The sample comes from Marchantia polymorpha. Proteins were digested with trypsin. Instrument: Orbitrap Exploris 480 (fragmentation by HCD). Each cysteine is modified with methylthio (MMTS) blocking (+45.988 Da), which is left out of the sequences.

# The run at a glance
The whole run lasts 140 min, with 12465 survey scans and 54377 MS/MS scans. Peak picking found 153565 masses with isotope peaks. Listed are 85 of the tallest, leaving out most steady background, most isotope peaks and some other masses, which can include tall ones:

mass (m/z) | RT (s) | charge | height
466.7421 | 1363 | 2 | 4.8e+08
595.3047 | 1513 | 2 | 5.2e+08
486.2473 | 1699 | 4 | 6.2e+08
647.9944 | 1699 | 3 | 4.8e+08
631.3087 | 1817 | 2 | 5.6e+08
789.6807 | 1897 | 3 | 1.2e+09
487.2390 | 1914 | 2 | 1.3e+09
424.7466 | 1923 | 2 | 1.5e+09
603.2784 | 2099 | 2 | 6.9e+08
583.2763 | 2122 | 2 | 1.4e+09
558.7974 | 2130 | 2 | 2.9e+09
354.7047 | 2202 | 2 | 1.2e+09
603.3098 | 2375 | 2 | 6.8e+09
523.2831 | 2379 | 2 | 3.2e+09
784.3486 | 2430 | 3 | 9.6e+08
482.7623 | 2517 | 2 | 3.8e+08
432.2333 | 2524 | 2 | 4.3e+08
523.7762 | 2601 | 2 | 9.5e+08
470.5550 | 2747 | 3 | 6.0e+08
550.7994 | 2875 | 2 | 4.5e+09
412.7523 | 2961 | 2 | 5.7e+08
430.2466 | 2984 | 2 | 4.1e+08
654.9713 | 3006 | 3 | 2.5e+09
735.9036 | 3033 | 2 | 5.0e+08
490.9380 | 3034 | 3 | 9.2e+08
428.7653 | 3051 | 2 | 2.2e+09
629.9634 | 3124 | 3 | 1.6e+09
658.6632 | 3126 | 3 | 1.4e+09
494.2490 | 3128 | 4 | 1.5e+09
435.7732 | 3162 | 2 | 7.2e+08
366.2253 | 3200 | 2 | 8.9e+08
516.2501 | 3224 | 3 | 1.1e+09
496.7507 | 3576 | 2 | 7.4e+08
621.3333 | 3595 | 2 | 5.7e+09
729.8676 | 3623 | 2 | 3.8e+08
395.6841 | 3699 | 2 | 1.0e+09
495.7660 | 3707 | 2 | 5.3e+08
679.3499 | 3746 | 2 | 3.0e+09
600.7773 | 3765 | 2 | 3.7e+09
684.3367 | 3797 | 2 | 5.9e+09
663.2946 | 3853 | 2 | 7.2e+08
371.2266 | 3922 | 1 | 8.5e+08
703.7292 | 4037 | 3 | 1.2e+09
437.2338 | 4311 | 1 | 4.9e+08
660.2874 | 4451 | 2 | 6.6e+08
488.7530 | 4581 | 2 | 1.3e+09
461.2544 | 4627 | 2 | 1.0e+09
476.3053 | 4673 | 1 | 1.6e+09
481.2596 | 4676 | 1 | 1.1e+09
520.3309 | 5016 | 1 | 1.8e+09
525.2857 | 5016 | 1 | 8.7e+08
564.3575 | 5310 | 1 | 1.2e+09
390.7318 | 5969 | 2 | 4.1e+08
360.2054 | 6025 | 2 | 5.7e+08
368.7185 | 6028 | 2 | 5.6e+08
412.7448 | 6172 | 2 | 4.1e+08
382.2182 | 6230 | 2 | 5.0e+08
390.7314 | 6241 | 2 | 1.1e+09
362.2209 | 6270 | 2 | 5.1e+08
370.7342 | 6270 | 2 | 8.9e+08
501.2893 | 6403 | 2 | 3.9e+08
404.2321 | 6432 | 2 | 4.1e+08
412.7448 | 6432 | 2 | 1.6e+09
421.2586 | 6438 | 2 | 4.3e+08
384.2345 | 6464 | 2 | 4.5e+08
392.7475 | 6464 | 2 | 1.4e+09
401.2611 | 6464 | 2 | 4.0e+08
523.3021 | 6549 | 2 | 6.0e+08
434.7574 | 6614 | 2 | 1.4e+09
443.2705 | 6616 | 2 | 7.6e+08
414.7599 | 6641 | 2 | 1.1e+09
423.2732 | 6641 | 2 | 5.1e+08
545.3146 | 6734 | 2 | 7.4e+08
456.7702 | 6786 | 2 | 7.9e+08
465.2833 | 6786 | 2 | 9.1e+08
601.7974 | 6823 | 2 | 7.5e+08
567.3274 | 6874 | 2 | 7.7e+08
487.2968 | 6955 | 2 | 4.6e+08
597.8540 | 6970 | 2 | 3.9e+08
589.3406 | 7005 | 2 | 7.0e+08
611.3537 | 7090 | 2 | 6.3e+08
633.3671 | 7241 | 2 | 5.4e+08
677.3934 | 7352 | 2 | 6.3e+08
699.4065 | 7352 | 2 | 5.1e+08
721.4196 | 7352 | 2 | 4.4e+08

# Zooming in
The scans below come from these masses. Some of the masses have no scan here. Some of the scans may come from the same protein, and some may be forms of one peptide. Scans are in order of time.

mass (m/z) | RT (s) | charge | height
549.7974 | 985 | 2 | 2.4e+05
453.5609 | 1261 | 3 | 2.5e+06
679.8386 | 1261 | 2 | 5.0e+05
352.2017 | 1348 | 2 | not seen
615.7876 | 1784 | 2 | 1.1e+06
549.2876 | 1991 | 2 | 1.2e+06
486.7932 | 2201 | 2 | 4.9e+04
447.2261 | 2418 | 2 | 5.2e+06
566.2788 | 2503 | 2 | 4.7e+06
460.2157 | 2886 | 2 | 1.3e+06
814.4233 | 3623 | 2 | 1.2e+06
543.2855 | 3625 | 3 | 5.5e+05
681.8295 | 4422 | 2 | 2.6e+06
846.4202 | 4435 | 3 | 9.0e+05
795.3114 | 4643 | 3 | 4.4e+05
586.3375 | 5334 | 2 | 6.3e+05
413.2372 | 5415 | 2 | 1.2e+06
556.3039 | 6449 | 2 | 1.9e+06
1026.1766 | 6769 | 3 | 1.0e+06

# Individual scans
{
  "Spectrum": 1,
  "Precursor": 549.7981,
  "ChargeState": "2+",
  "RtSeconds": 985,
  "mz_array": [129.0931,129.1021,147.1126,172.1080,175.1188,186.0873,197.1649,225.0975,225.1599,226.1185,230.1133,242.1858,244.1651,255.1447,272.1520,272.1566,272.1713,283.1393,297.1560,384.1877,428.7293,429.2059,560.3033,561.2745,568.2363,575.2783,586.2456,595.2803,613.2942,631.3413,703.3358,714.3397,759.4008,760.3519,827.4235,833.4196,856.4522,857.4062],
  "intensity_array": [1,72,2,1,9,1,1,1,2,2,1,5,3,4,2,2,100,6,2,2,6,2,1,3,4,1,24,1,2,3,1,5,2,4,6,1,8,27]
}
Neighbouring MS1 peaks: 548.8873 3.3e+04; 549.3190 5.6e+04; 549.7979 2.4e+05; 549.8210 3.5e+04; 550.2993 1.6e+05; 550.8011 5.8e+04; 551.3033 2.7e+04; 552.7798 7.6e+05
Annotated peaks: 272.1713 (y2), 857.4062 (y8), 586.2456 (int. PGQTSD), 175.1188 (y1), 283.1393 (int. PGQ), 827.4235 (b8), 242.1858 (b2), 255.1447 (y2-NH3), 760.3519 (y7), 429.2059 (y8++), 384.1877 (int. PGQT), 225.1599 (b2-NH3), 703.3358 (y6), 575.2783 (y5), 186.0873 (int. GQ), 230.1133 (int. QT)
Sequence: IKPGQTSDPR (high)

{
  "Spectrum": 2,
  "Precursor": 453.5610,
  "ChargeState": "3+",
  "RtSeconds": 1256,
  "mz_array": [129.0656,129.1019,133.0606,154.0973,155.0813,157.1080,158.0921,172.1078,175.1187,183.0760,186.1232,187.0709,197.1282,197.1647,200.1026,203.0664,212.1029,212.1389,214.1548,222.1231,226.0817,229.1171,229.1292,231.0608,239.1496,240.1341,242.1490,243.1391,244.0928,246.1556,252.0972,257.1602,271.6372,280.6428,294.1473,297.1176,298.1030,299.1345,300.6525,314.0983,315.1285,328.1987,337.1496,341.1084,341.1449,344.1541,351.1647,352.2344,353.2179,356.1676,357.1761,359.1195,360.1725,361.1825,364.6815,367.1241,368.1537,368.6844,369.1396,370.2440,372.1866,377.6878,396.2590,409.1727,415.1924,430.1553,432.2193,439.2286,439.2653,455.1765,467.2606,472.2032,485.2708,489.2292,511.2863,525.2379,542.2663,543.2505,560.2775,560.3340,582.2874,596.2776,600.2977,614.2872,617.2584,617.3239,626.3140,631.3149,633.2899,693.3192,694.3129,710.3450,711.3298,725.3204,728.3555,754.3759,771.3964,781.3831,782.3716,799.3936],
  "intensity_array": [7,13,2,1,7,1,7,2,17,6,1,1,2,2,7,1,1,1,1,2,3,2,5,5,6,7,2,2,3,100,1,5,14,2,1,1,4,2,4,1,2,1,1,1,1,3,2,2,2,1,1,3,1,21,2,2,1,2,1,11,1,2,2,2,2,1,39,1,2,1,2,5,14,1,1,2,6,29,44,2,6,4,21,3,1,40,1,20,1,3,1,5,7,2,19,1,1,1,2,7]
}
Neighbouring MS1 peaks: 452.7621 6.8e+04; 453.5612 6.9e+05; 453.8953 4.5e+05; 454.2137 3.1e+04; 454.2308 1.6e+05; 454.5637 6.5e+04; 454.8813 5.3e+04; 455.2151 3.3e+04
Annotated peaks: 246.1556 (y2), 560.2775 (y5), 432.2193 (y4), 543.2505 (y5-NH3), 600.2977 (b5), 361.1825 (y3), 631.3149 (y6), 728.3555 (b6), 175.1187 (y1), 485.2708 (b4), 271.6372 (y5-H2O++), 370.2440 (b3), 711.3298 (b6-NH3), 799.3936 (b7), 240.1341 (b2-NH3), 158.0921 (y1-NH3), 200.1026 (int. QA), 239.1496 (b2-H2O), 542.2663 (y5-H2O), 582.2874 (b5-H2O), 229.1292 (y2-NH3), 472.2032 (int. QLDD), 257.1602 (b2), 710.3450 (b6-H2O), 231.0608 (int. DD), 300.6525 (b5++), 244.0928 (int. DQ), 359.1195 (int. DDQ), 614.2872 (y6-NH3), 344.1541 (y3-NH3), 782.3716 (b7-NH3), 243.1391 (b4++), 352.2344 (b3-H2O), 353.2179 (b3-NH3), 172.1078 (int. QA-CO), 415.1924 (y4-NH3), 242.1490 (int. QL), 364.6815 (b6++), 315.1285 (int. DQA), 229.1171 (int. LD), 467.2606 (b4-H2O), 280.6428 (y5++), 771.3964 (a7), 357.1761 (int. QLD), 781.3831 (b7-H2O), 187.0709 (int. AD), 430.1553 (int. DDQA), 214.1548 (int. QL-CO), 356.1676 (b6-NH3++), 203.0664 (int. DD-CO), 157.1080 (y1-H2O)
Sequence: KQLDDQAQADAR (high)

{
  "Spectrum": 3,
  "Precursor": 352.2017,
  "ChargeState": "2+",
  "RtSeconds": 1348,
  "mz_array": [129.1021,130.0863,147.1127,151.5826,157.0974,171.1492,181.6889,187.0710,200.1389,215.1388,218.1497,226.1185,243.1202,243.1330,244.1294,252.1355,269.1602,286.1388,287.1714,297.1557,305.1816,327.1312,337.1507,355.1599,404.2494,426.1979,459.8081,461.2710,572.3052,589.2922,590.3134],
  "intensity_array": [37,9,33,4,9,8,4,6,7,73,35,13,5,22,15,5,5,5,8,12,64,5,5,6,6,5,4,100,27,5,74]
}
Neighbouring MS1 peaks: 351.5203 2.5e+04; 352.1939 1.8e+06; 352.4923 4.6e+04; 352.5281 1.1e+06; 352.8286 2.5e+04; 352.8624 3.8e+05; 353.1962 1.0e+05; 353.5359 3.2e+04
Annotated peaks: 461.2710 (y5), 590.3134 (y6), 215.1388 (a2), 305.1816 (y3), 129.1021 (y1-H2O), 218.1497 (y2), 147.1127 (y1), 572.3052 (y6-H2O), 243.1330 (b2), 244.1294 (int. GVS), 226.1185 (int. GVS-H2O), 157.0974 (int. GV), 130.0863 (y1-NH3), 287.1714 (y3-H2O), 200.1389 (y2-H2O), 404.2494 (y4), 187.0710 (int. EG), 286.1388 (int. EGV)
Sequence: LEGVSAK (high)

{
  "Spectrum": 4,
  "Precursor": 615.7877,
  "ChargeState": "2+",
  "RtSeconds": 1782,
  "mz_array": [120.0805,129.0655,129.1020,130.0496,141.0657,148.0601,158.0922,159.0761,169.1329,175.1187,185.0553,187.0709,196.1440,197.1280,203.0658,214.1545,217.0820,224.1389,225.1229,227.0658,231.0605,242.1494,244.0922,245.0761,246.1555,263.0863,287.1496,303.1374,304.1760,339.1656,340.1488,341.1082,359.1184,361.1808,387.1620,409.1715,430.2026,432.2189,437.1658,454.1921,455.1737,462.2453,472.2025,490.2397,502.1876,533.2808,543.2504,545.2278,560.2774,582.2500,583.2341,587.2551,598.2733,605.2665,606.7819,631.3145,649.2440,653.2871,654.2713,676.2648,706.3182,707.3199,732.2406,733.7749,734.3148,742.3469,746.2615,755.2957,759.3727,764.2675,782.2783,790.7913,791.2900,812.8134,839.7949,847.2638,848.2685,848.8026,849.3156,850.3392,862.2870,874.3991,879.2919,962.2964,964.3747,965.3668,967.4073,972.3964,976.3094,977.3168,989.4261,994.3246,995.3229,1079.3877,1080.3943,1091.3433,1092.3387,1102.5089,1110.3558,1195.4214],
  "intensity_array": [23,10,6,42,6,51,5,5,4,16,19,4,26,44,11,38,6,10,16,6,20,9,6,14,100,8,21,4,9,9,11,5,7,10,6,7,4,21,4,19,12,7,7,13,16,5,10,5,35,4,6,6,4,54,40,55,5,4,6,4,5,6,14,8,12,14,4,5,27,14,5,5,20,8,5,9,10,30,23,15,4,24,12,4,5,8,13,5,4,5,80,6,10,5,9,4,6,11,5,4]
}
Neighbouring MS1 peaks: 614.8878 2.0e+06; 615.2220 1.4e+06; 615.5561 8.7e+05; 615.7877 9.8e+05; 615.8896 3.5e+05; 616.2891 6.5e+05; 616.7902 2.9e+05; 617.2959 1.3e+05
Relative to scan 2, the neutral mass is about 128.10 Da lighter. Recurring here: scan 2's y1, y2, y3, y4, y5 and y6. Moved by the same mass: scan 2's b3 to 242.1494 (b2 here), b5 to 472.2025 (b4 here).
Annotated peaks: 246.1555 (y2), 989.4261 (y9), 631.3145 (y6), 606.7819 (precursor-H2O++), 214.1545 (a2), 560.2774 (y5), 759.3727 (y7), 874.3991 (y8), 432.2189 (y4), 231.0605 (int. DD), 454.1921 (b4-H2O), 225.1229 (b2-NH3), 175.1187 (y1), 742.3469 (y7-NH3), 967.4073 (b9-H2O), 455.1737 (b4-NH3), 203.0658 (int. DD-CO), 1102.5089 (y10), 340.1488 (b3-NH3), 543.2504 (y5-NH3), 224.1389 (b2-H2O), 361.1808 (y3), 242.1494 (b2), 339.1656 (b3-H2O), 359.1184 (int. DDQ), 472.2025 (b4), 654.2713 (b6-NH3), 583.2341 (b5-NH3), 244.0922 (int. DQ), 158.0922 (y1-NH3), 159.0761 (int. AD-CO), 972.3964 (y9-NH3), 582.2500 (b5-H2O), 187.0709 (int. AD), 653.2871 (b6-H2O)
Sequence: QLDDQAQADAR (high)
Probable co-eluting peptide: FRGEDEDDDDRDDDE, 3+, precursor 614.89. Ions: 148.0601 (y1), 263.0863 (y2), 304.1760 (b2), 490.2397 (b4), 605.2665 (b5), 649.2440 (y5), 764.2675 (y6), 879.2919 (y7), 994.3246 (y8), 1079.3877 (b9)

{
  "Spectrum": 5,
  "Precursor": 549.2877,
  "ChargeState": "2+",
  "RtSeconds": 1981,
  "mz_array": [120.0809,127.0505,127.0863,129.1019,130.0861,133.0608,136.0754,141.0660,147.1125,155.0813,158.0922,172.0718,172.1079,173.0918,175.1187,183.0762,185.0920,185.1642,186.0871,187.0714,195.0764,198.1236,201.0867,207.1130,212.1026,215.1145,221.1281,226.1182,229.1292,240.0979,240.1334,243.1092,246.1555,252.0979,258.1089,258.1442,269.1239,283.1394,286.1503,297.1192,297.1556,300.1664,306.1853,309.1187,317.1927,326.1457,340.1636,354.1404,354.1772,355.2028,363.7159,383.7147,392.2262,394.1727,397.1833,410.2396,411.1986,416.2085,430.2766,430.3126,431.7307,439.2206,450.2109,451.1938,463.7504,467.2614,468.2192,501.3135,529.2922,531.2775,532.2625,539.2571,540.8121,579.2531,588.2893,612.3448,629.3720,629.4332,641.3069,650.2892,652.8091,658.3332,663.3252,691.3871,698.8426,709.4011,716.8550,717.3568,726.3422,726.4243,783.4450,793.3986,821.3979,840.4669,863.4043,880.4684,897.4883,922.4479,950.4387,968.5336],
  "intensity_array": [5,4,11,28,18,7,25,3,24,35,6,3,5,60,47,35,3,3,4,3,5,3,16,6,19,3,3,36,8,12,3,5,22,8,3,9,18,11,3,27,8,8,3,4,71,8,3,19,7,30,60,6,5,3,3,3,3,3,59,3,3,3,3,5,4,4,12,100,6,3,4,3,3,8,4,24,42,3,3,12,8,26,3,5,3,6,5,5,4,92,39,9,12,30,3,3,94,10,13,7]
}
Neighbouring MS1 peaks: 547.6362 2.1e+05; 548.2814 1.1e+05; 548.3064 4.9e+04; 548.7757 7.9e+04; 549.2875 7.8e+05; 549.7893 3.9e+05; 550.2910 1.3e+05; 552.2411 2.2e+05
Annotated peaks: 501.3135 (y5), 897.4883 (y10), 726.4243 (y7), 317.1927 (y3), 363.7159 (y7++), 173.0918 (a2), 430.2766 (y4), 175.1187 (y1), 629.3720 (y6), 783.4450 (y8), 226.1182 (int. PQ), 183.0762 (b2-H2O), 155.0813 (int. GP), 840.4669 (y9), 355.2028 (y7-NH3++), 297.1192 (b4-H2O), 612.3448 (y6-NH3), 246.1555 (y2), 354.1404 (b5-H2O), 212.1026 (int. GGP), 269.1239 (int. GGGP), 201.0867 (b2), 240.0979 (b3-H2O), 650.2892 (b8-H2O), 283.1394 (int. GPQ), 127.0863 (int. GP-CO), 579.2531 (b7-H2O), 229.1292 (y2-NH3), 300.1664 (y3-NH3), 297.1556 (int. PQA), 968.5336 (y11), 354.1772 (int. GPQA), 709.4011 (y7-NH3), 158.0922 (y1-NH3), 383.7147 (y8-NH3++), 451.1938 (b6-H2O), 392.2262 (y8++), 243.1092 (int. AGGG), 186.0871 (int. AGG), 410.2396 (int. PQAI), 880.4684 (y10-NH3), 172.0718 (int. GGG), 198.1236 (int. PQ-CO), 258.1089 (b3), 340.1636 (int. GGPQ)
Sequence: EAGGGPQAIAAR (high)

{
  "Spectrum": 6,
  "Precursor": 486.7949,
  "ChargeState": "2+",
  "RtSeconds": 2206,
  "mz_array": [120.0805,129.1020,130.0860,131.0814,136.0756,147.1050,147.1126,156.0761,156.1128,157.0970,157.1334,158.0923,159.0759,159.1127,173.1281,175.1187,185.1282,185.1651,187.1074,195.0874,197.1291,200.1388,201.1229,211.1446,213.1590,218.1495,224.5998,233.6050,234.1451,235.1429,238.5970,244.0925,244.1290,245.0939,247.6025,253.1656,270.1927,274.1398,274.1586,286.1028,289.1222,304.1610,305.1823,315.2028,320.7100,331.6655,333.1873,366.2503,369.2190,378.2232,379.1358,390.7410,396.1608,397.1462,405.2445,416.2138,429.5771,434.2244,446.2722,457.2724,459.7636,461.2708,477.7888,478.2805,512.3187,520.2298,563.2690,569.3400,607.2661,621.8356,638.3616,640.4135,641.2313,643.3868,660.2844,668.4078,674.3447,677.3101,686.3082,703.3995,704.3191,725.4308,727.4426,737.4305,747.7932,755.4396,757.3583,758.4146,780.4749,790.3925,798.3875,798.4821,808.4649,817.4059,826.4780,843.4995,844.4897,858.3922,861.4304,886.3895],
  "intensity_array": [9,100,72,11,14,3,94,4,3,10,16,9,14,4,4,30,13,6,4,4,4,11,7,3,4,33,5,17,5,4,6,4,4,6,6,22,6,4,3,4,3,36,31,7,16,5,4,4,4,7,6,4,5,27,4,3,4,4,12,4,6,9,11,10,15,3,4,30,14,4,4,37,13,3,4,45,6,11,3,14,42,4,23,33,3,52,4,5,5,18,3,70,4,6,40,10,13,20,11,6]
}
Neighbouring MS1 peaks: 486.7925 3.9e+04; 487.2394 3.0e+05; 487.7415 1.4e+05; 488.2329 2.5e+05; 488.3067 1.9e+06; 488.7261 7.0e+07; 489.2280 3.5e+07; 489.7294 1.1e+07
Compared with scan 3, this peptide measures about 269.19 Da heavier. Recurring here: that scan's y1, y2, y3 and y5. Shifted by that mass: scan 3's b2 to 512.3187 (b4 here).
Annotated peaks: 129.1020 (y1-H2O), 147.1126 (y1), 130.0860 (y1-NH3), 798.4821 (a8), 755.4396 (b7), 668.4078 (b6), 826.4780 (b8), 640.4135 (a6), 737.4305 (b7-H2O), 218.1495 (y2), 305.1823 (y3), 569.3400 (b5), 727.4426 (a7), 253.1656 (b2-NH3), 512.3187 (b4), 703.3995 (y7), 200.1388 (y2-H2O), 477.7888 (precursor-H2O++), 478.2805 (precursor-NH3++), 461.2708 (y5), 201.1229 (y2-NH3), 378.2232 (b7++), 270.1927 (b2), 244.1290 (int. GVS), 808.4649 (b8-H2O), 366.2503 (b3-NH3), 369.2190 (b7-H2O++)
Sequence: LRLEGVSAK (high)
Probable co-eluting peptide: LALNEEASK, 2+, precursor 487.76. Ions: 185.1282 (b2), 234.1451 (y2), 434.2244 (y4), 563.2690 (y5), 677.3101 (y6), 790.3925 (y7), 861.4304 (y8)

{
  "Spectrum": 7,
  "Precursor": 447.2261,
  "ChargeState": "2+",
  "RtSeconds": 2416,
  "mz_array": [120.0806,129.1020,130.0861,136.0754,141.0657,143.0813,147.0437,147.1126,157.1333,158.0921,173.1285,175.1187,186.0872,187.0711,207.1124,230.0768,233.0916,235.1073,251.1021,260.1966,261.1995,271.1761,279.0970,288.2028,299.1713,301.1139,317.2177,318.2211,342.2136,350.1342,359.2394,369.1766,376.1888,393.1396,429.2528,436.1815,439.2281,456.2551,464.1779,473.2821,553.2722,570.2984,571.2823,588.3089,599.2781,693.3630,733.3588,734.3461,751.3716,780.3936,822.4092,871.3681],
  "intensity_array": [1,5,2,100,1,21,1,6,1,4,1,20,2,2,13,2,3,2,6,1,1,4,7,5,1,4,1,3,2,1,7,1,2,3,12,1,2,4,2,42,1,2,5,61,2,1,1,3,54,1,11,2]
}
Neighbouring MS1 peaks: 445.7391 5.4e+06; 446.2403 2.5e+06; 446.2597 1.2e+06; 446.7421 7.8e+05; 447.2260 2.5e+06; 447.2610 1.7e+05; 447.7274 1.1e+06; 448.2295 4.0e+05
Annotated peaks: 136.0754 (imm(Y)), 588.3089 (y5), 751.3716 (y6), 473.2821 (y4), 143.0813 (b2), 175.1187 (y1), 207.1124 (int. AY-CO), 822.4092 (y7), 279.0970 (int. YD), 359.2394 (y3), 251.1021 (int. YD-CO), 288.2028 (y2), 571.2823 (y5-NH3), 271.1761 (y2-NH3), 456.2551 (y4-NH3), 158.0921 (y1-NH3), 301.1139 (int. DNA), 734.3461 (y6-NH3), 393.1396 (int. YDN), 376.1888 (y6++), 464.1779 (int. AYDN), 230.0768 (int. DN), 235.1073 (int. AY), 186.0872 (int. NA), 342.2136 (y3-NH3), 570.2984 (y5-H2O), 733.3588 (y6-H2O), 350.1342 (int. AYD), 299.1713 (int. NAL)
Sequence: AAYDNALR (high)

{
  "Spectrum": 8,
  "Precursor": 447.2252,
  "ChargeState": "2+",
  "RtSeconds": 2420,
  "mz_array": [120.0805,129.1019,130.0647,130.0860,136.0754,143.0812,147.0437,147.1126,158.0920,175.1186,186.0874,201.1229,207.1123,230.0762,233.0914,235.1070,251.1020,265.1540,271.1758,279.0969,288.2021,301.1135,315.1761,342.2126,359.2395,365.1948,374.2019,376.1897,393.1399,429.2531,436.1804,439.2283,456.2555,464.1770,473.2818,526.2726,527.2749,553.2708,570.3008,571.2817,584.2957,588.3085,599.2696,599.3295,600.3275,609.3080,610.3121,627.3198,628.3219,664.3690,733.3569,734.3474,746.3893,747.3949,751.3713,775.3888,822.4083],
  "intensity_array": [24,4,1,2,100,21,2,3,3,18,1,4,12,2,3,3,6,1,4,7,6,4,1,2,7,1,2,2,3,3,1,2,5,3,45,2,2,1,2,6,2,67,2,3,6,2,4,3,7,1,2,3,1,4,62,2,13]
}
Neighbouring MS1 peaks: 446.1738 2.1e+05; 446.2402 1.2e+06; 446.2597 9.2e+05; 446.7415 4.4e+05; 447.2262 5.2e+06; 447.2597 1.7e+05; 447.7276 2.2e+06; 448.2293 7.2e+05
The same precursor as scan 7 and at about the same time. The peaks in common include scan 7's y1, y2, y3, y4, y5, y6, y6++ and y7.
Annotated peaks: 136.0754 (imm(Y)), 588.3085 (y5), 751.3713 (y6), 473.2818 (y4), 143.0812 (b2), 175.1186 (y1), 822.4083 (y7), 207.1123 (int. AY-CO), 279.0969 (int. YD), 359.2395 (y3), 571.2817 (y5-NH3), 288.2021 (y2), 251.1020 (int. YD-CO), 456.2555 (y4-NH3), 301.1135 (int. DNA), 271.1758 (y2-NH3), 464.1770 (int. AYDN), 734.3474 (y6-NH3), 393.1399 (int. YDN), 158.0920 (y1-NH3), 235.1070 (int. AY), 376.1897 (y6++), 230.0762 (int. DN), 570.3008 (y5-H2O), 342.2126 (y3-NH3), 733.3569 (y6-H2O), 186.0874 (int. NA)
Sequence: AAYDNALR (high)

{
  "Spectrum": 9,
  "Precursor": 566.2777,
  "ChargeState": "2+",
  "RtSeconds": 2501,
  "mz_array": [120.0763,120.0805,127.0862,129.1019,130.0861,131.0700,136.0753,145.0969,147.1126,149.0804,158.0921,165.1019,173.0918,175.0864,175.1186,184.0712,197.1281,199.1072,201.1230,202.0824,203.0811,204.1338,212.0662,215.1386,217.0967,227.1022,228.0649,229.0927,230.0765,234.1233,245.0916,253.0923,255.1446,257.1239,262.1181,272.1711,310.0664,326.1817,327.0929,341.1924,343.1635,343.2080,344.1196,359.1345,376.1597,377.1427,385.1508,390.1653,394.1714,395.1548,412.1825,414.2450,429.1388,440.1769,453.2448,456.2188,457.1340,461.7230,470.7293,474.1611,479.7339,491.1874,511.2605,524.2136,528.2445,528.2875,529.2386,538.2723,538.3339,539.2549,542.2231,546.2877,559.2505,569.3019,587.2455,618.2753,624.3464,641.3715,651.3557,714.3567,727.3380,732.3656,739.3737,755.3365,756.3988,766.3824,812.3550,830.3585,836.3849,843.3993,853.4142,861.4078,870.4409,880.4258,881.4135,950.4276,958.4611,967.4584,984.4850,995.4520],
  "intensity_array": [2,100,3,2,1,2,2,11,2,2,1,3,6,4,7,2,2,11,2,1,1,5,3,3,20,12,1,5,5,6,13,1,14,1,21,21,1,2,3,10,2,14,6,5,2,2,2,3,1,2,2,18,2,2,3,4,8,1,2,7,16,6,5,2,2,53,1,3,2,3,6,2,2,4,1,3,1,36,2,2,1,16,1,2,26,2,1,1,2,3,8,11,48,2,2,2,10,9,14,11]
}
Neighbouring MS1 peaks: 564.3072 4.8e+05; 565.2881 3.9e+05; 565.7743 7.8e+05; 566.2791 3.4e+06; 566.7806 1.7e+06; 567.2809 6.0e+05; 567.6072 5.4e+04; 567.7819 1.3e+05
Annotated peaks: 120.0805 (imm(F)), 528.2875 (y5), 870.4409 (y8), 641.3715 (y6), 756.3988 (y7), 272.1711 (y2), 262.1181 (b2), 414.2450 (y4), 255.1446 (y2-NH3), 984.4850 (y9), 343.2080 (y3), 245.0916 (b2-NH3), 967.4584 (y9-NH3), 853.4142 (y8-NH3), 474.1611 (b4-NH3), 175.1186 (y1), 491.1874 (b4), 344.1196 (int. NND), 234.1233 (a2), 230.0765 (int. ND), 511.2605 (y5-NH3), 229.0927 (int. NN), 359.1345 (b3-NH3), 326.1817 (y3-NH3), 343.1635 (int. NDI), 376.1597 (b3), 202.0824 (int. ND-CO), 624.3464 (y6-NH3), 739.3737 (y7-NH3), 158.0921 (y1-NH3), 257.1239 (int. NAA), 587.2455 (b5-NH3)
Sequence: FNNDINAAPR (high)

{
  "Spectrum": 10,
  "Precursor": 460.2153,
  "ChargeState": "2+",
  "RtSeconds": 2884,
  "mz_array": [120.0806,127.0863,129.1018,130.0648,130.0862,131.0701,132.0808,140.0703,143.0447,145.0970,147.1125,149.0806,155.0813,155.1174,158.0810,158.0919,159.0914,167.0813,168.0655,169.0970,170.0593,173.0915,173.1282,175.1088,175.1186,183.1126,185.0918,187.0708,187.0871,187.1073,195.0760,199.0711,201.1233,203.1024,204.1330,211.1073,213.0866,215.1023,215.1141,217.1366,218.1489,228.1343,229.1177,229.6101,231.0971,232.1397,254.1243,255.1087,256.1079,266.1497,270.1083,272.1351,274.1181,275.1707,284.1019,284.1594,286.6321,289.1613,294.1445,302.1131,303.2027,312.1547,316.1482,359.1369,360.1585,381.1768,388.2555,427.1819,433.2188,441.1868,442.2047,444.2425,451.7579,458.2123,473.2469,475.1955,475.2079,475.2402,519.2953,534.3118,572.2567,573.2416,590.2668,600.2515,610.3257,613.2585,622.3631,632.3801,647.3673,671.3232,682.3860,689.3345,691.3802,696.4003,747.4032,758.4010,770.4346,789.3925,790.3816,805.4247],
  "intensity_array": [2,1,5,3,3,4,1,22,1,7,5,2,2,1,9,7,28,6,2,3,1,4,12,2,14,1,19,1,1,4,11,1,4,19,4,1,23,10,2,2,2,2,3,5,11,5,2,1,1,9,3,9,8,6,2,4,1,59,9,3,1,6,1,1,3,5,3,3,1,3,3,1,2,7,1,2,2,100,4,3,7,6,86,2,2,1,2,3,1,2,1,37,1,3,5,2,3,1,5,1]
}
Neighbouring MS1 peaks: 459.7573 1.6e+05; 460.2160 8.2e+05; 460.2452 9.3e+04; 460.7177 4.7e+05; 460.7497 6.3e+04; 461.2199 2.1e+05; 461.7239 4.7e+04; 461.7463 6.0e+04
Annotated peaks: 475.2402 (y4), 590.2668 (y5), 289.1613 (y3), 689.3345 (y6), 159.0914 (imm(W)), 213.0866 (b2-H2O), 203.1024 (a2), 175.1186 (y1), 173.1282 (int. TV-CO), 231.0971 (b2), 215.1023 (int. VD), 272.1351 (y3-NH3), 274.1181 (int. DW-CO), 458.2123 (y4-NH3), 158.0919 (y1-NH3), 572.2567 (y5-H2O), 312.1547 (b3-H2O), 573.2416 (y5-NH3), 790.3816 (y7), 232.1397 (y2), 229.6101 (y4-NH3++), 187.1073 (int. VD-CO), 201.1233 (int. TV), 302.1131 (int. DW), 427.1819 (b4-H2O), 215.1141 (y2-NH3), 671.3232 (y6-H2O), 613.2585 (b5-H2O), 183.1126 (int. TV-H2O), 359.1369 (int. DWG), 286.6321 (y5-H2O++), 316.1482 (int. TVD)
Sequence: ETVDWGGR (high)

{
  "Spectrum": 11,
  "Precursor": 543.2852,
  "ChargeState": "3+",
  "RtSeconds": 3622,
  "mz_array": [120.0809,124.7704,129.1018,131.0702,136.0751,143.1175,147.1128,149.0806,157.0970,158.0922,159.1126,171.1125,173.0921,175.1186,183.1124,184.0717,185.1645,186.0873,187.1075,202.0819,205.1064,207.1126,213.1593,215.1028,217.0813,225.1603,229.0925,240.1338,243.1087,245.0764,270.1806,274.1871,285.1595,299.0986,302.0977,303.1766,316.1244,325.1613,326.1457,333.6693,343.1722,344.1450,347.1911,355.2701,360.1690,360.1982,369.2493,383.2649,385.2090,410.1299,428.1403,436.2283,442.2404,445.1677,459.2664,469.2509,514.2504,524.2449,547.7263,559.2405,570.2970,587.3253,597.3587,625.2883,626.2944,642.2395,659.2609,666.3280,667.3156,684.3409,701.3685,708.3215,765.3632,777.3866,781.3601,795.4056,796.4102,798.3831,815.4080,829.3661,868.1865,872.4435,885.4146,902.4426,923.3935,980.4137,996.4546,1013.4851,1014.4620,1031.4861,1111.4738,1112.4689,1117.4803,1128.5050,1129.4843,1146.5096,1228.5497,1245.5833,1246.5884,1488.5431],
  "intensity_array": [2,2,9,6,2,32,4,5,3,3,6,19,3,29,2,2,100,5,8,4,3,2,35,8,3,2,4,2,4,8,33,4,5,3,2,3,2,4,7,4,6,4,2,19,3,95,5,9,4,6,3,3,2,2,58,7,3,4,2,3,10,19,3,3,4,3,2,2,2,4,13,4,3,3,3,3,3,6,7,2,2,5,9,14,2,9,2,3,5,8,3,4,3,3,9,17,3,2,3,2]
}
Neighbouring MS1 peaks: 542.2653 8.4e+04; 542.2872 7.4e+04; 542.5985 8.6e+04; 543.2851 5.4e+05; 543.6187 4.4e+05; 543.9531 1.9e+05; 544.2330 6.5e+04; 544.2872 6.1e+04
Annotated peaks: 185.1645 (a2), 360.1982 (y3), 459.2664 (y4), 213.1593 (b2), 270.1806 (b3), 143.1175 (int. GI-CO), 175.1186 (y1), 587.3253 (y5), 171.1125 (int. GI), 355.2701 (a4), 1146.5096 (y10), 902.4426 (y8), 701.3685 (y6), 570.2970 (y5-NH3), 885.4146 (y8-NH3), 1129.4843 (y10-NH3), 129.1018 (int. VG-CO), 383.2649 (b4), 215.1028 (int. VD), 187.1075 (int. VD-CO), 245.0764 (int. DE), 1031.4861 (y9), 815.4080 (y7), 343.1722 (y3-NH3), 798.3831 (y7-NH3), 186.0873 (int. GQ), 369.2493 (int. VGIV), 1014.4620 (y9-NH3), 243.1087 (int. NQ), 684.3409 (y6-NH3), 229.0925 (int. NN), 385.2090 (int. GIVD), 202.0819 (int. SN), 344.1450 (int. VDE), 1228.5497 (y11-NH3), 1246.5884 (y11 M+1), 303.1766 (y2), 597.3587 (b6), 217.0813 (int. ES), 158.0922 (y1-NH3), 1128.5050 (y10-H2O), 157.0970 (int. VG), 316.1244 (int. SNN), 1245.5833 (y11), 442.2404 (y4-NH3), 445.1677 (int. ESNN), 184.0717 (int. SN-H2O)
Sequence: LVGIVDESNNQVGQR (high)

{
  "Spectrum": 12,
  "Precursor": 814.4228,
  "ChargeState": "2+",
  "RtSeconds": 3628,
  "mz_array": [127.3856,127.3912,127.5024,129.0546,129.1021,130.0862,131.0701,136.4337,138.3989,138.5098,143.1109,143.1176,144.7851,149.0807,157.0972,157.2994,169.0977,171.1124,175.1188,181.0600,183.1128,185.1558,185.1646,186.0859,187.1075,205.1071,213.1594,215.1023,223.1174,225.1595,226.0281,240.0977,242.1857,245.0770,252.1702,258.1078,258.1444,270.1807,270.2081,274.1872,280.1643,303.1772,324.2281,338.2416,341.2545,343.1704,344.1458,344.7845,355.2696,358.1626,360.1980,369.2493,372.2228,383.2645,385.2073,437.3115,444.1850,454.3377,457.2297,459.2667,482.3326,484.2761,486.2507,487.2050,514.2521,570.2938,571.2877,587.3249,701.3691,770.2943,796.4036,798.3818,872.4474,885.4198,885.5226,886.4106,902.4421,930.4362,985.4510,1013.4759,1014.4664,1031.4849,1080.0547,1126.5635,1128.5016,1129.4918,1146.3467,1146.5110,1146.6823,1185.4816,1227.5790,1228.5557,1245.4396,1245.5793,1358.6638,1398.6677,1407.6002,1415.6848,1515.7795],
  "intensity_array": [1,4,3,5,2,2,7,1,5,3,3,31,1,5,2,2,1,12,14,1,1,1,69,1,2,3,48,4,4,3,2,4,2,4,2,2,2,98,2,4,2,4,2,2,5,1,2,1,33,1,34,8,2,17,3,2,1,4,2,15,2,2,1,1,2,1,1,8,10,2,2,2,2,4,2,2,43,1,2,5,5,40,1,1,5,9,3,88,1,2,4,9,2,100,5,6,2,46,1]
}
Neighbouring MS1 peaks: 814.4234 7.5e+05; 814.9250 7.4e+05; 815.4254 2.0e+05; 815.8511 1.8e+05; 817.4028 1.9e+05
The same neutral mass as scan 11, at another charge and at about the same time. Recurring here: that scan's y3, y4, y5, y6, y8, y9, y10 and y11.
Annotated peaks: 1245.5793 (y11), 270.1807 (b3), 1146.5110 (y10), 185.1646 (a2), 213.1594 (b2), 1415.6848 (y13), 902.4421 (y8), 1031.4849 (y9), 360.1980 (y3), 355.2696 (a4), 143.1176 (int. GI-CO), 383.2645 (b4), 459.2667 (y4), 175.1188 (y1), 171.1124 (int. GI), 701.3691 (y6), 1129.4918 (y10-NH3), 1228.5557 (y11-NH3), 587.3249 (y5), 369.2493 (int. VGIV), 1398.6677 (y13-NH3), 1358.6638 (y12), 1128.5016 (y10-H2O), 1014.4664 (y9-NH3), 1013.4759 (y9-H2O), 885.4198 (y8-NH3), 215.1023 (int. VD), 303.1772 (y2), 1227.5790 (y11-H2O), 454.3377 (a5), 245.0770 (int. DE), 385.2073 (int. GIVD), 187.1075 (int. VD-CO), 252.1702 (b3-H2O), 129.1021 (int. VG-CO), 798.3818 (y7-NH3), 344.1458 (int. VDE), 482.3326 (b5), 457.2297 (int. IVDE), 157.0972 (int. VG), 242.1857 (a3), 570.2938 (y5-NH3), 343.1704 (y3-NH3), 444.1850 (int. SNNQ), 186.0859 (int. GQ)
Sequence: LVGIVDESNNQVGQR (high)

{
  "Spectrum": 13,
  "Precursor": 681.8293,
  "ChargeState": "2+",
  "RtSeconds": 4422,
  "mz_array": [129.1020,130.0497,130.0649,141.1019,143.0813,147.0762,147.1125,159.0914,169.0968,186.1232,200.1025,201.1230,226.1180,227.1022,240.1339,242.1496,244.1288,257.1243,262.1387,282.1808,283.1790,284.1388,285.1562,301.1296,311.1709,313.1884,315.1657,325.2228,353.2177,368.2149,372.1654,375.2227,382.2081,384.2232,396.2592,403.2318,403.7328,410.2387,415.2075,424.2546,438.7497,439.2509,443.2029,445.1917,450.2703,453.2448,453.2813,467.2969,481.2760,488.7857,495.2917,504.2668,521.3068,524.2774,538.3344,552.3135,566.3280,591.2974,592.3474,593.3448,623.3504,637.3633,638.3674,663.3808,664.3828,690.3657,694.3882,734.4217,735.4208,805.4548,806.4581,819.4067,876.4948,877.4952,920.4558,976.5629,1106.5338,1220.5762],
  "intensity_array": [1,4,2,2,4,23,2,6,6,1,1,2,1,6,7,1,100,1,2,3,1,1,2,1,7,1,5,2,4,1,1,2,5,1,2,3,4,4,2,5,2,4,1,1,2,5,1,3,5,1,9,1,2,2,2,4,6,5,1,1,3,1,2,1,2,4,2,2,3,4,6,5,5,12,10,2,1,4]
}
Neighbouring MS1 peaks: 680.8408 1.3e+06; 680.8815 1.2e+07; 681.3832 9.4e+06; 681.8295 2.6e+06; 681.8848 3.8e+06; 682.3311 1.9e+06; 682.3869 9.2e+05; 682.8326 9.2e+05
Annotated peaks: 244.1288 (y2-H2O), 920.4558 (y8), 159.0914 (imm(W)), 591.2974 (y5), 819.4067 (y7), 690.3657 (y6), 143.0813 (b2), 1220.5762 (y11), 415.2075 (a5), 375.2227 (y3), 262.1387 (y2), 147.1125 (y1), 504.2668 (y4), 1106.5338 (y9), 301.1296 (int. GGW), 200.1025 (b3), 443.2029 (b5), 257.1243 (b4), 372.1654 (int. AGGW), 129.1020 (y1-H2O), 445.1917 (int. EVSE)
Sequence: AAGGWTEVSELDK (high)

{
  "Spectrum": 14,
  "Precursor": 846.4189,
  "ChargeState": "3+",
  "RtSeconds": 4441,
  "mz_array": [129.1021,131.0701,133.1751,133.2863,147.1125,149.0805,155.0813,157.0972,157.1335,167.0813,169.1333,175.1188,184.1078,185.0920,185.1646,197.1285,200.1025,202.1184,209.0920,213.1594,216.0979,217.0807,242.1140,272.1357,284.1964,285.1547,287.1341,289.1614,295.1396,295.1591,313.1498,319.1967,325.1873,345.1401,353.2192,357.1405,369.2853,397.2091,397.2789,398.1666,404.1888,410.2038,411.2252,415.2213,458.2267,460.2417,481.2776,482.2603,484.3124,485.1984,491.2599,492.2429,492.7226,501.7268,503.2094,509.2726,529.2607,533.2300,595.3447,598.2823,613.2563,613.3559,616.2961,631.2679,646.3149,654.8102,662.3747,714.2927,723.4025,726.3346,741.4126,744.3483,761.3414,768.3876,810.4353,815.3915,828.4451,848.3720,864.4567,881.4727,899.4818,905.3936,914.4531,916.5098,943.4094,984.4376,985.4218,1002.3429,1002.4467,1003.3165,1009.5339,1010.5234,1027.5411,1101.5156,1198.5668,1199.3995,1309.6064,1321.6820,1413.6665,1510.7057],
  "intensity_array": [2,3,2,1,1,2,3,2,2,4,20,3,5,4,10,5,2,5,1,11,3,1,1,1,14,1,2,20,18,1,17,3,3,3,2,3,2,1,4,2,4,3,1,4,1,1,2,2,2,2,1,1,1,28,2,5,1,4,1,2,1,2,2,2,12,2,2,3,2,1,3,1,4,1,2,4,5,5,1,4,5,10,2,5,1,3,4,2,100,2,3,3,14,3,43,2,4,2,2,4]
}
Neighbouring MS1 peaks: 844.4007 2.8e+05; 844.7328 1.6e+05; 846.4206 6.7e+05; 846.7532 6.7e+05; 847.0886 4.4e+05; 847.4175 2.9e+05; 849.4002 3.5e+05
Annotated peaks: 1002.4467 (y9), 1198.5668 (y11), 501.7268 (y9++), 289.1614 (y2), 169.1333 (int. PV-CO), 295.1396 (int. QPS-H2O), 313.1498 (int. QPS), 284.1964 (b3), 1027.5411 (b10), 646.3149 (y5), 213.1594 (b2), 905.3936 (y8), 185.1646 (a2), 197.1285 (int. PV), 828.4451 (b8), 848.3720 (y7), 899.4818 (b9), 509.2726 (int. PSQPV), 985.4218 (y9-NH3), 761.3414 (y6), 1510.7057 (y14), 881.4727 (b9-H2O), 185.0920 (int. PS), 397.2789 (b4), 167.0813 (int. PS-H2O), 404.1888 (y3), 1309.6064 (y12-NH3), 533.2300 (y4), 155.0813 (int. PG), 741.4126 (b7), 1101.5156 (y10), 357.1405 (int. PGSD), 216.0979 (int. QS), 325.1873 (int. QPV), 175.1188 (y1), 1009.5339 (b10-H2O), 984.4376 (y9-H2O), 345.1401 (int. SEQ), 410.2038 (int. PSQP), 810.4353 (b8-H2O), 157.0972 (int. PS-CO), 654.8102 (y12-H2O++), 369.2853 (a4), 1413.6665 (y13), 484.3124 (b5), 723.4025 (b7-H2O), 613.3559 (b6), 200.1025 (int. AQ), 287.1341 (int. QSA), 1321.6820 (b13-H2O), 242.1140 (int. PGS), 272.1357 (y2-NH3), 458.2267 (int. LSEQ), 217.0807 (int. SE), 492.7226 (y9-H2O++), 595.3447 (b6-H2O)
Sequence: LVALSEQSAQPSQPVPGSDIEDNR (high)

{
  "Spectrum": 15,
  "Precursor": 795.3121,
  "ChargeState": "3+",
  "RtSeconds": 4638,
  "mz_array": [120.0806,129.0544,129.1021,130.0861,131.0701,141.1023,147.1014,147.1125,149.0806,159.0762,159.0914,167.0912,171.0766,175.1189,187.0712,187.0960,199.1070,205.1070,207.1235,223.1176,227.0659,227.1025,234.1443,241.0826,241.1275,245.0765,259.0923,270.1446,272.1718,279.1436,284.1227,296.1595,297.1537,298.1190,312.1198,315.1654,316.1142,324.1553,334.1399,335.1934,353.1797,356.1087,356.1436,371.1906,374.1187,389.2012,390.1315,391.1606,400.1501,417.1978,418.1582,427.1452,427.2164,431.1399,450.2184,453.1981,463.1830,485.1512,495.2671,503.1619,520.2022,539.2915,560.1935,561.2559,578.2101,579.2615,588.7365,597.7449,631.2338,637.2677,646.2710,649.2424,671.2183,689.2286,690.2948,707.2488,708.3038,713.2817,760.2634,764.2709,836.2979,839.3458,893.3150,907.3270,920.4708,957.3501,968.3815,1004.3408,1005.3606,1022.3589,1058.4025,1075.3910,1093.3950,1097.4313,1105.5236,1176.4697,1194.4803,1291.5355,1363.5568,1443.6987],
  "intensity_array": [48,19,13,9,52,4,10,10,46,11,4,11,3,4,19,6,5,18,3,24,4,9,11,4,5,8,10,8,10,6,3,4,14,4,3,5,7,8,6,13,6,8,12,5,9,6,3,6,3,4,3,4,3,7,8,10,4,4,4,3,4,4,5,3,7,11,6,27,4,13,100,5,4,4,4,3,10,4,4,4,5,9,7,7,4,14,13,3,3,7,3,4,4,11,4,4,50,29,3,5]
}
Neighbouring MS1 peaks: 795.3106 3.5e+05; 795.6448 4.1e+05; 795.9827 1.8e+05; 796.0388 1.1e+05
Annotated peaks: 646.2710 (y11++), 1194.4803 (y10), 120.0806 (imm(F)), 1291.5355 (y11), 597.7449 (y10++), 187.0712 (b2), 968.3815 (y8), 129.1021 (y1-H2O), 637.2677 (y11-H2O++), 335.1934 (y3), 356.1436 (int. PEE), 159.0762 (a2), 579.2615 (y5), 234.1443 (y2), 1097.4313 (y9), 453.1981 (int. PPEE), 708.3038 (y6), 147.1125 (y1), 259.0923 (int. EE), 374.1187 (int. EED), 130.0861 (y1-NH3), 227.1025 (int. PE), 839.3458 (y7), 245.0765 (int. ED), 324.1553 (int. PPE), 356.1087 (int. EED-H2O), 450.2184 (y4), 316.1142 (int. GEE), 431.1399 (int. GEED), 893.3150 (b8), 1022.3589 (b9), 334.1399 (b3), 588.7365 (y10-H2O++), 391.1606 (b4), 199.1070 (int. PE-CO), 649.2424 (b6), 241.0826 (int. EE-H2O), 631.2338 (b6-H2O), 1075.3910 (b10-H2O), 764.2709 (b7), 713.2817 (int. PPEEME), 520.2022 (b5), 690.2948 (y6-H2O), 463.1830 (int. FGEE), 1176.4697 (y10-H2O), 1093.3950 (b10), 227.0659 (int. ED-H2O), 1004.3408 (b9-H2O), 561.2559 (y5-H2O), 390.1315 (int. EEM), 503.1619 (int. EEDE)
Sequence: DAFGEEDEEAPPEEMEEDTSK (high)

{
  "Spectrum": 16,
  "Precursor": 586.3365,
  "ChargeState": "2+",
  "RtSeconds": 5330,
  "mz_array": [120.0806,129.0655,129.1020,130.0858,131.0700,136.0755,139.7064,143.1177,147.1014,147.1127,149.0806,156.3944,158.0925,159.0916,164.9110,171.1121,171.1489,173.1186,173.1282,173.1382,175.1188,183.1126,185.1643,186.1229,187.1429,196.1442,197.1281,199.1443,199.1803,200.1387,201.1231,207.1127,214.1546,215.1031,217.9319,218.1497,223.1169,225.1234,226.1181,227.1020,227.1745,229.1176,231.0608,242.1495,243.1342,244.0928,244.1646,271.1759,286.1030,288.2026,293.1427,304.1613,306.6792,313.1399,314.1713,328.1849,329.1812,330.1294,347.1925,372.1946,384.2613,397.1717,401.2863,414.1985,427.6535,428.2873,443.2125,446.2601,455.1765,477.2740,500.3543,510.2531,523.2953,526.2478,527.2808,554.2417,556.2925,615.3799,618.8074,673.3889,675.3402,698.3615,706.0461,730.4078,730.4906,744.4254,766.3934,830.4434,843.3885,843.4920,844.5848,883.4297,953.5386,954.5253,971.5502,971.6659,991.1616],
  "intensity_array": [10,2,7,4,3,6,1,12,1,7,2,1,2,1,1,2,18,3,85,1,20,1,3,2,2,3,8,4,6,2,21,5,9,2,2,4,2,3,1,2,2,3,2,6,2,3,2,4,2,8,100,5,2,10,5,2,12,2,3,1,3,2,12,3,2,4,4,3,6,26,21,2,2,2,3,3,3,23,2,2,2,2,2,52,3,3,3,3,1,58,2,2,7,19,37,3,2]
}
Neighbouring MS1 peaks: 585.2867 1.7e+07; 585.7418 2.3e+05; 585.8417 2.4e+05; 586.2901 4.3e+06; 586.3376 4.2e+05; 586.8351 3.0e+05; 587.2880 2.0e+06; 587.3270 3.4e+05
Annotated peaks: 173.1282 (a2), 843.4920 (y7), 730.4078 (y6), 971.5502 (y8), 477.2740 (y8-H2O++), 615.3799 (y5), 201.1231 (b2), 500.3543 (y4), 175.1188 (y1), 954.5253 (y8-NH3), 401.2863 (y3), 329.1812 (b3), 214.1546 (int. LQ-CO), 288.2026 (y2), 953.5386 (y8-H2O), 242.1495 (int. LQ), 199.1803 (int. II-CO), 443.2125 (int. LDDV), 271.1759 (y2-NH3), 384.2613 (y3-NH3), 229.1176 (int. LD), 330.1294 (int. DDV), 231.0608 (int. DD), 227.1745 (int. II), 158.0925 (y1-NH3), 328.1849 (int. DVI), 215.1031 (int. DV), 183.1126 (b2-H2O)
Sequence: SLQLDDVIIR (high)

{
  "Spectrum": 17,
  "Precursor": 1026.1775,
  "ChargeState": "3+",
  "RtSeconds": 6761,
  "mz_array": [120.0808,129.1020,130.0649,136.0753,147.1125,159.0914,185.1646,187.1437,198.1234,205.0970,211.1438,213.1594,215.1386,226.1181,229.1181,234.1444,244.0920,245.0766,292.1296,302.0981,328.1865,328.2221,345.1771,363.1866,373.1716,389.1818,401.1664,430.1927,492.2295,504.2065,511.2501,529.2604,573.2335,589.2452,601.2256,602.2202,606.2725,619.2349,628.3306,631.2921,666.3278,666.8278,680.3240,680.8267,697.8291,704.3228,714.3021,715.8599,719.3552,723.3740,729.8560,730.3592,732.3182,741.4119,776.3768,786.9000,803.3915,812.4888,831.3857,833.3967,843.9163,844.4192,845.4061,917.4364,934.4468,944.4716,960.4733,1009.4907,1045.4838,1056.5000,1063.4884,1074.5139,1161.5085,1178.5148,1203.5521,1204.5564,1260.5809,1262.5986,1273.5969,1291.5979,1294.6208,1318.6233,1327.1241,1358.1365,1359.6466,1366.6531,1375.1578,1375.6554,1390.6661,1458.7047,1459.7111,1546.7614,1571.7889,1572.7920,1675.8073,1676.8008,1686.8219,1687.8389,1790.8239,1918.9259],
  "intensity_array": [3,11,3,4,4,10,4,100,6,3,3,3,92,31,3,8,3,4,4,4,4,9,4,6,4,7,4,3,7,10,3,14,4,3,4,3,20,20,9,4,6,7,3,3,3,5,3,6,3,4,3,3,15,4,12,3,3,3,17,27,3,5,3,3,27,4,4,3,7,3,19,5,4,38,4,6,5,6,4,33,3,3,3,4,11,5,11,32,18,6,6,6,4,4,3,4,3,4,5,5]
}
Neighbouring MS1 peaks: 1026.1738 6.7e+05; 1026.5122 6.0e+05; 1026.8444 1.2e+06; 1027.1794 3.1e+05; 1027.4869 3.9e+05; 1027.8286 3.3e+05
Annotated peaks: 187.1437 (a2), 215.1386 (b2), 1178.5148 (y11), 1291.5979 (y12), 1375.6554 (y25++ M+1), 226.1181 (int. PQ), 934.4468 (y9), 833.3967 (y8), 606.2725 (y5), 619.2349 (int. PQYDD), 1063.4884 (y10), 1390.6661 (y13), 732.3182 (int. PQYDDI), 776.3768 (y7), 129.1020 (y1-H2O), 1375.1578 (y25++), 504.2065 (int. PQYD), 328.2221 (b3), 234.1444 (y2), 389.1818 (int. PQY), 1045.4838 (y10-H2O), 492.2295 (y4), 1262.5986 (y23++), 1546.7614 (y15), 198.1234 (int. PQ-CO), 363.1866 (y3), 1790.8239 (y17), 1918.9259 (y18), 147.1125 (y1), 401.1664 (int. DEGV), 292.1296 (int. QY), 136.0753 (imm(Y)), 185.1646 (int. IV-CO), 302.0981 (int. DEG), 245.0766 (int. DE), 345.1771 (y3-H2O), 328.1865 (int. DIV), 1676.8008 (y16 M+1), 1273.5969 (y12-H2O), 373.1716 (int. KDE), 719.3552 (y6), 211.1438 (int. LP), 430.1927 (int. KDEG), 229.1181 (int. DI), 589.2452 (y5-NH3), 244.0920 (int. NE), 213.1594 (int. IV), 1009.4907 (y19++), 1675.8073 (y16)
Sequence: TILPQYDDIVKDEGVVLDETGGINEESK (high)

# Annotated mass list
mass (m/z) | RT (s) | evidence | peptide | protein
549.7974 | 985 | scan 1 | IKPGQTSDPR | SART-1 family protein DOT2 (A0A176VUA6)
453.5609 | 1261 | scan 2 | KQLDDQAQADAR | SART-1 family protein DOT2 (A0A176VUA6)
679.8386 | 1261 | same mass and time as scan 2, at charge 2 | KQLDDQAQADAR | SART-1 family protein DOT2 (A0A176VUA6)
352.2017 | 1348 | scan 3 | LEGVSAK | SART-1 family protein DOT2 (A0A176VUA6)
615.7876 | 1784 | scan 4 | QLDDQAQADAR | SART-1 family protein DOT2 (A0A176VUA6)
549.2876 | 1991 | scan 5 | EAGGGPQAIAAR | SART-1 family protein DOT2 (A0A176VUA6)
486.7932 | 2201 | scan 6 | LRLEGVSAK | SART-1 family protein DOT2 (A0A176VUA6)
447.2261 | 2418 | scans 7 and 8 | AAYDNALR | SART-1 family protein DOT2 (A0A176VUA6)
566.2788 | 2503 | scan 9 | FNNDINAAPR | SART-1 family protein DOT2 (A0A176VUA6)
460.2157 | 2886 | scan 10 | ETVDWGGR | SART-1 family protein DOT2 (A0A176VUA6)
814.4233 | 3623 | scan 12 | LVGIVDESNNQVGQR | SART-1 family protein DOT2 (A0A176VUA6)
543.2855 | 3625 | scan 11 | LVGIVDESNNQVGQR | SART-1 family protein DOT2 (A0A176VUA6)
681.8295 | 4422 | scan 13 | AAGGWTEVSELDK | SART-1 family protein DOT2 (A0A176VUA6)
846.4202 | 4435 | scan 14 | LVALSEQSAQPSQPVPGSDIEDNR | SART-1 family protein DOT2 (A0A176VUA6)
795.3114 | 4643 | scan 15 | DAFGEEDEEAPPEEMEEDTSK | SART-1 family protein DOT2 (A0A176VUA6)
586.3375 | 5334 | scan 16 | SLQLDDVIIR | SART-1 family protein DOT2 (A0A176VUA6)
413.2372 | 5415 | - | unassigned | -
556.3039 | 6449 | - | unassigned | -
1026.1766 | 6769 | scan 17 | TILPQYDDIVKDEGVVLDETGGINEESK | SART-1 family protein DOT2 (A0A176VUA6)

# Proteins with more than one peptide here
- Scans 1, 2, 3, 4, 5, 6, 7, 8, 9, 10, 11, 12, 13, 14, 15, 16 and 17: 15 peptides of SART-1 family protein DOT2 (AXG93_4776s1070, A0A176VUA6). These scans cover residues 445-482, 490-498, 566-577, 579-586, 639-674, 686-695, 701-734, 777-784, 793-807 and 891-900 of its 962 residues.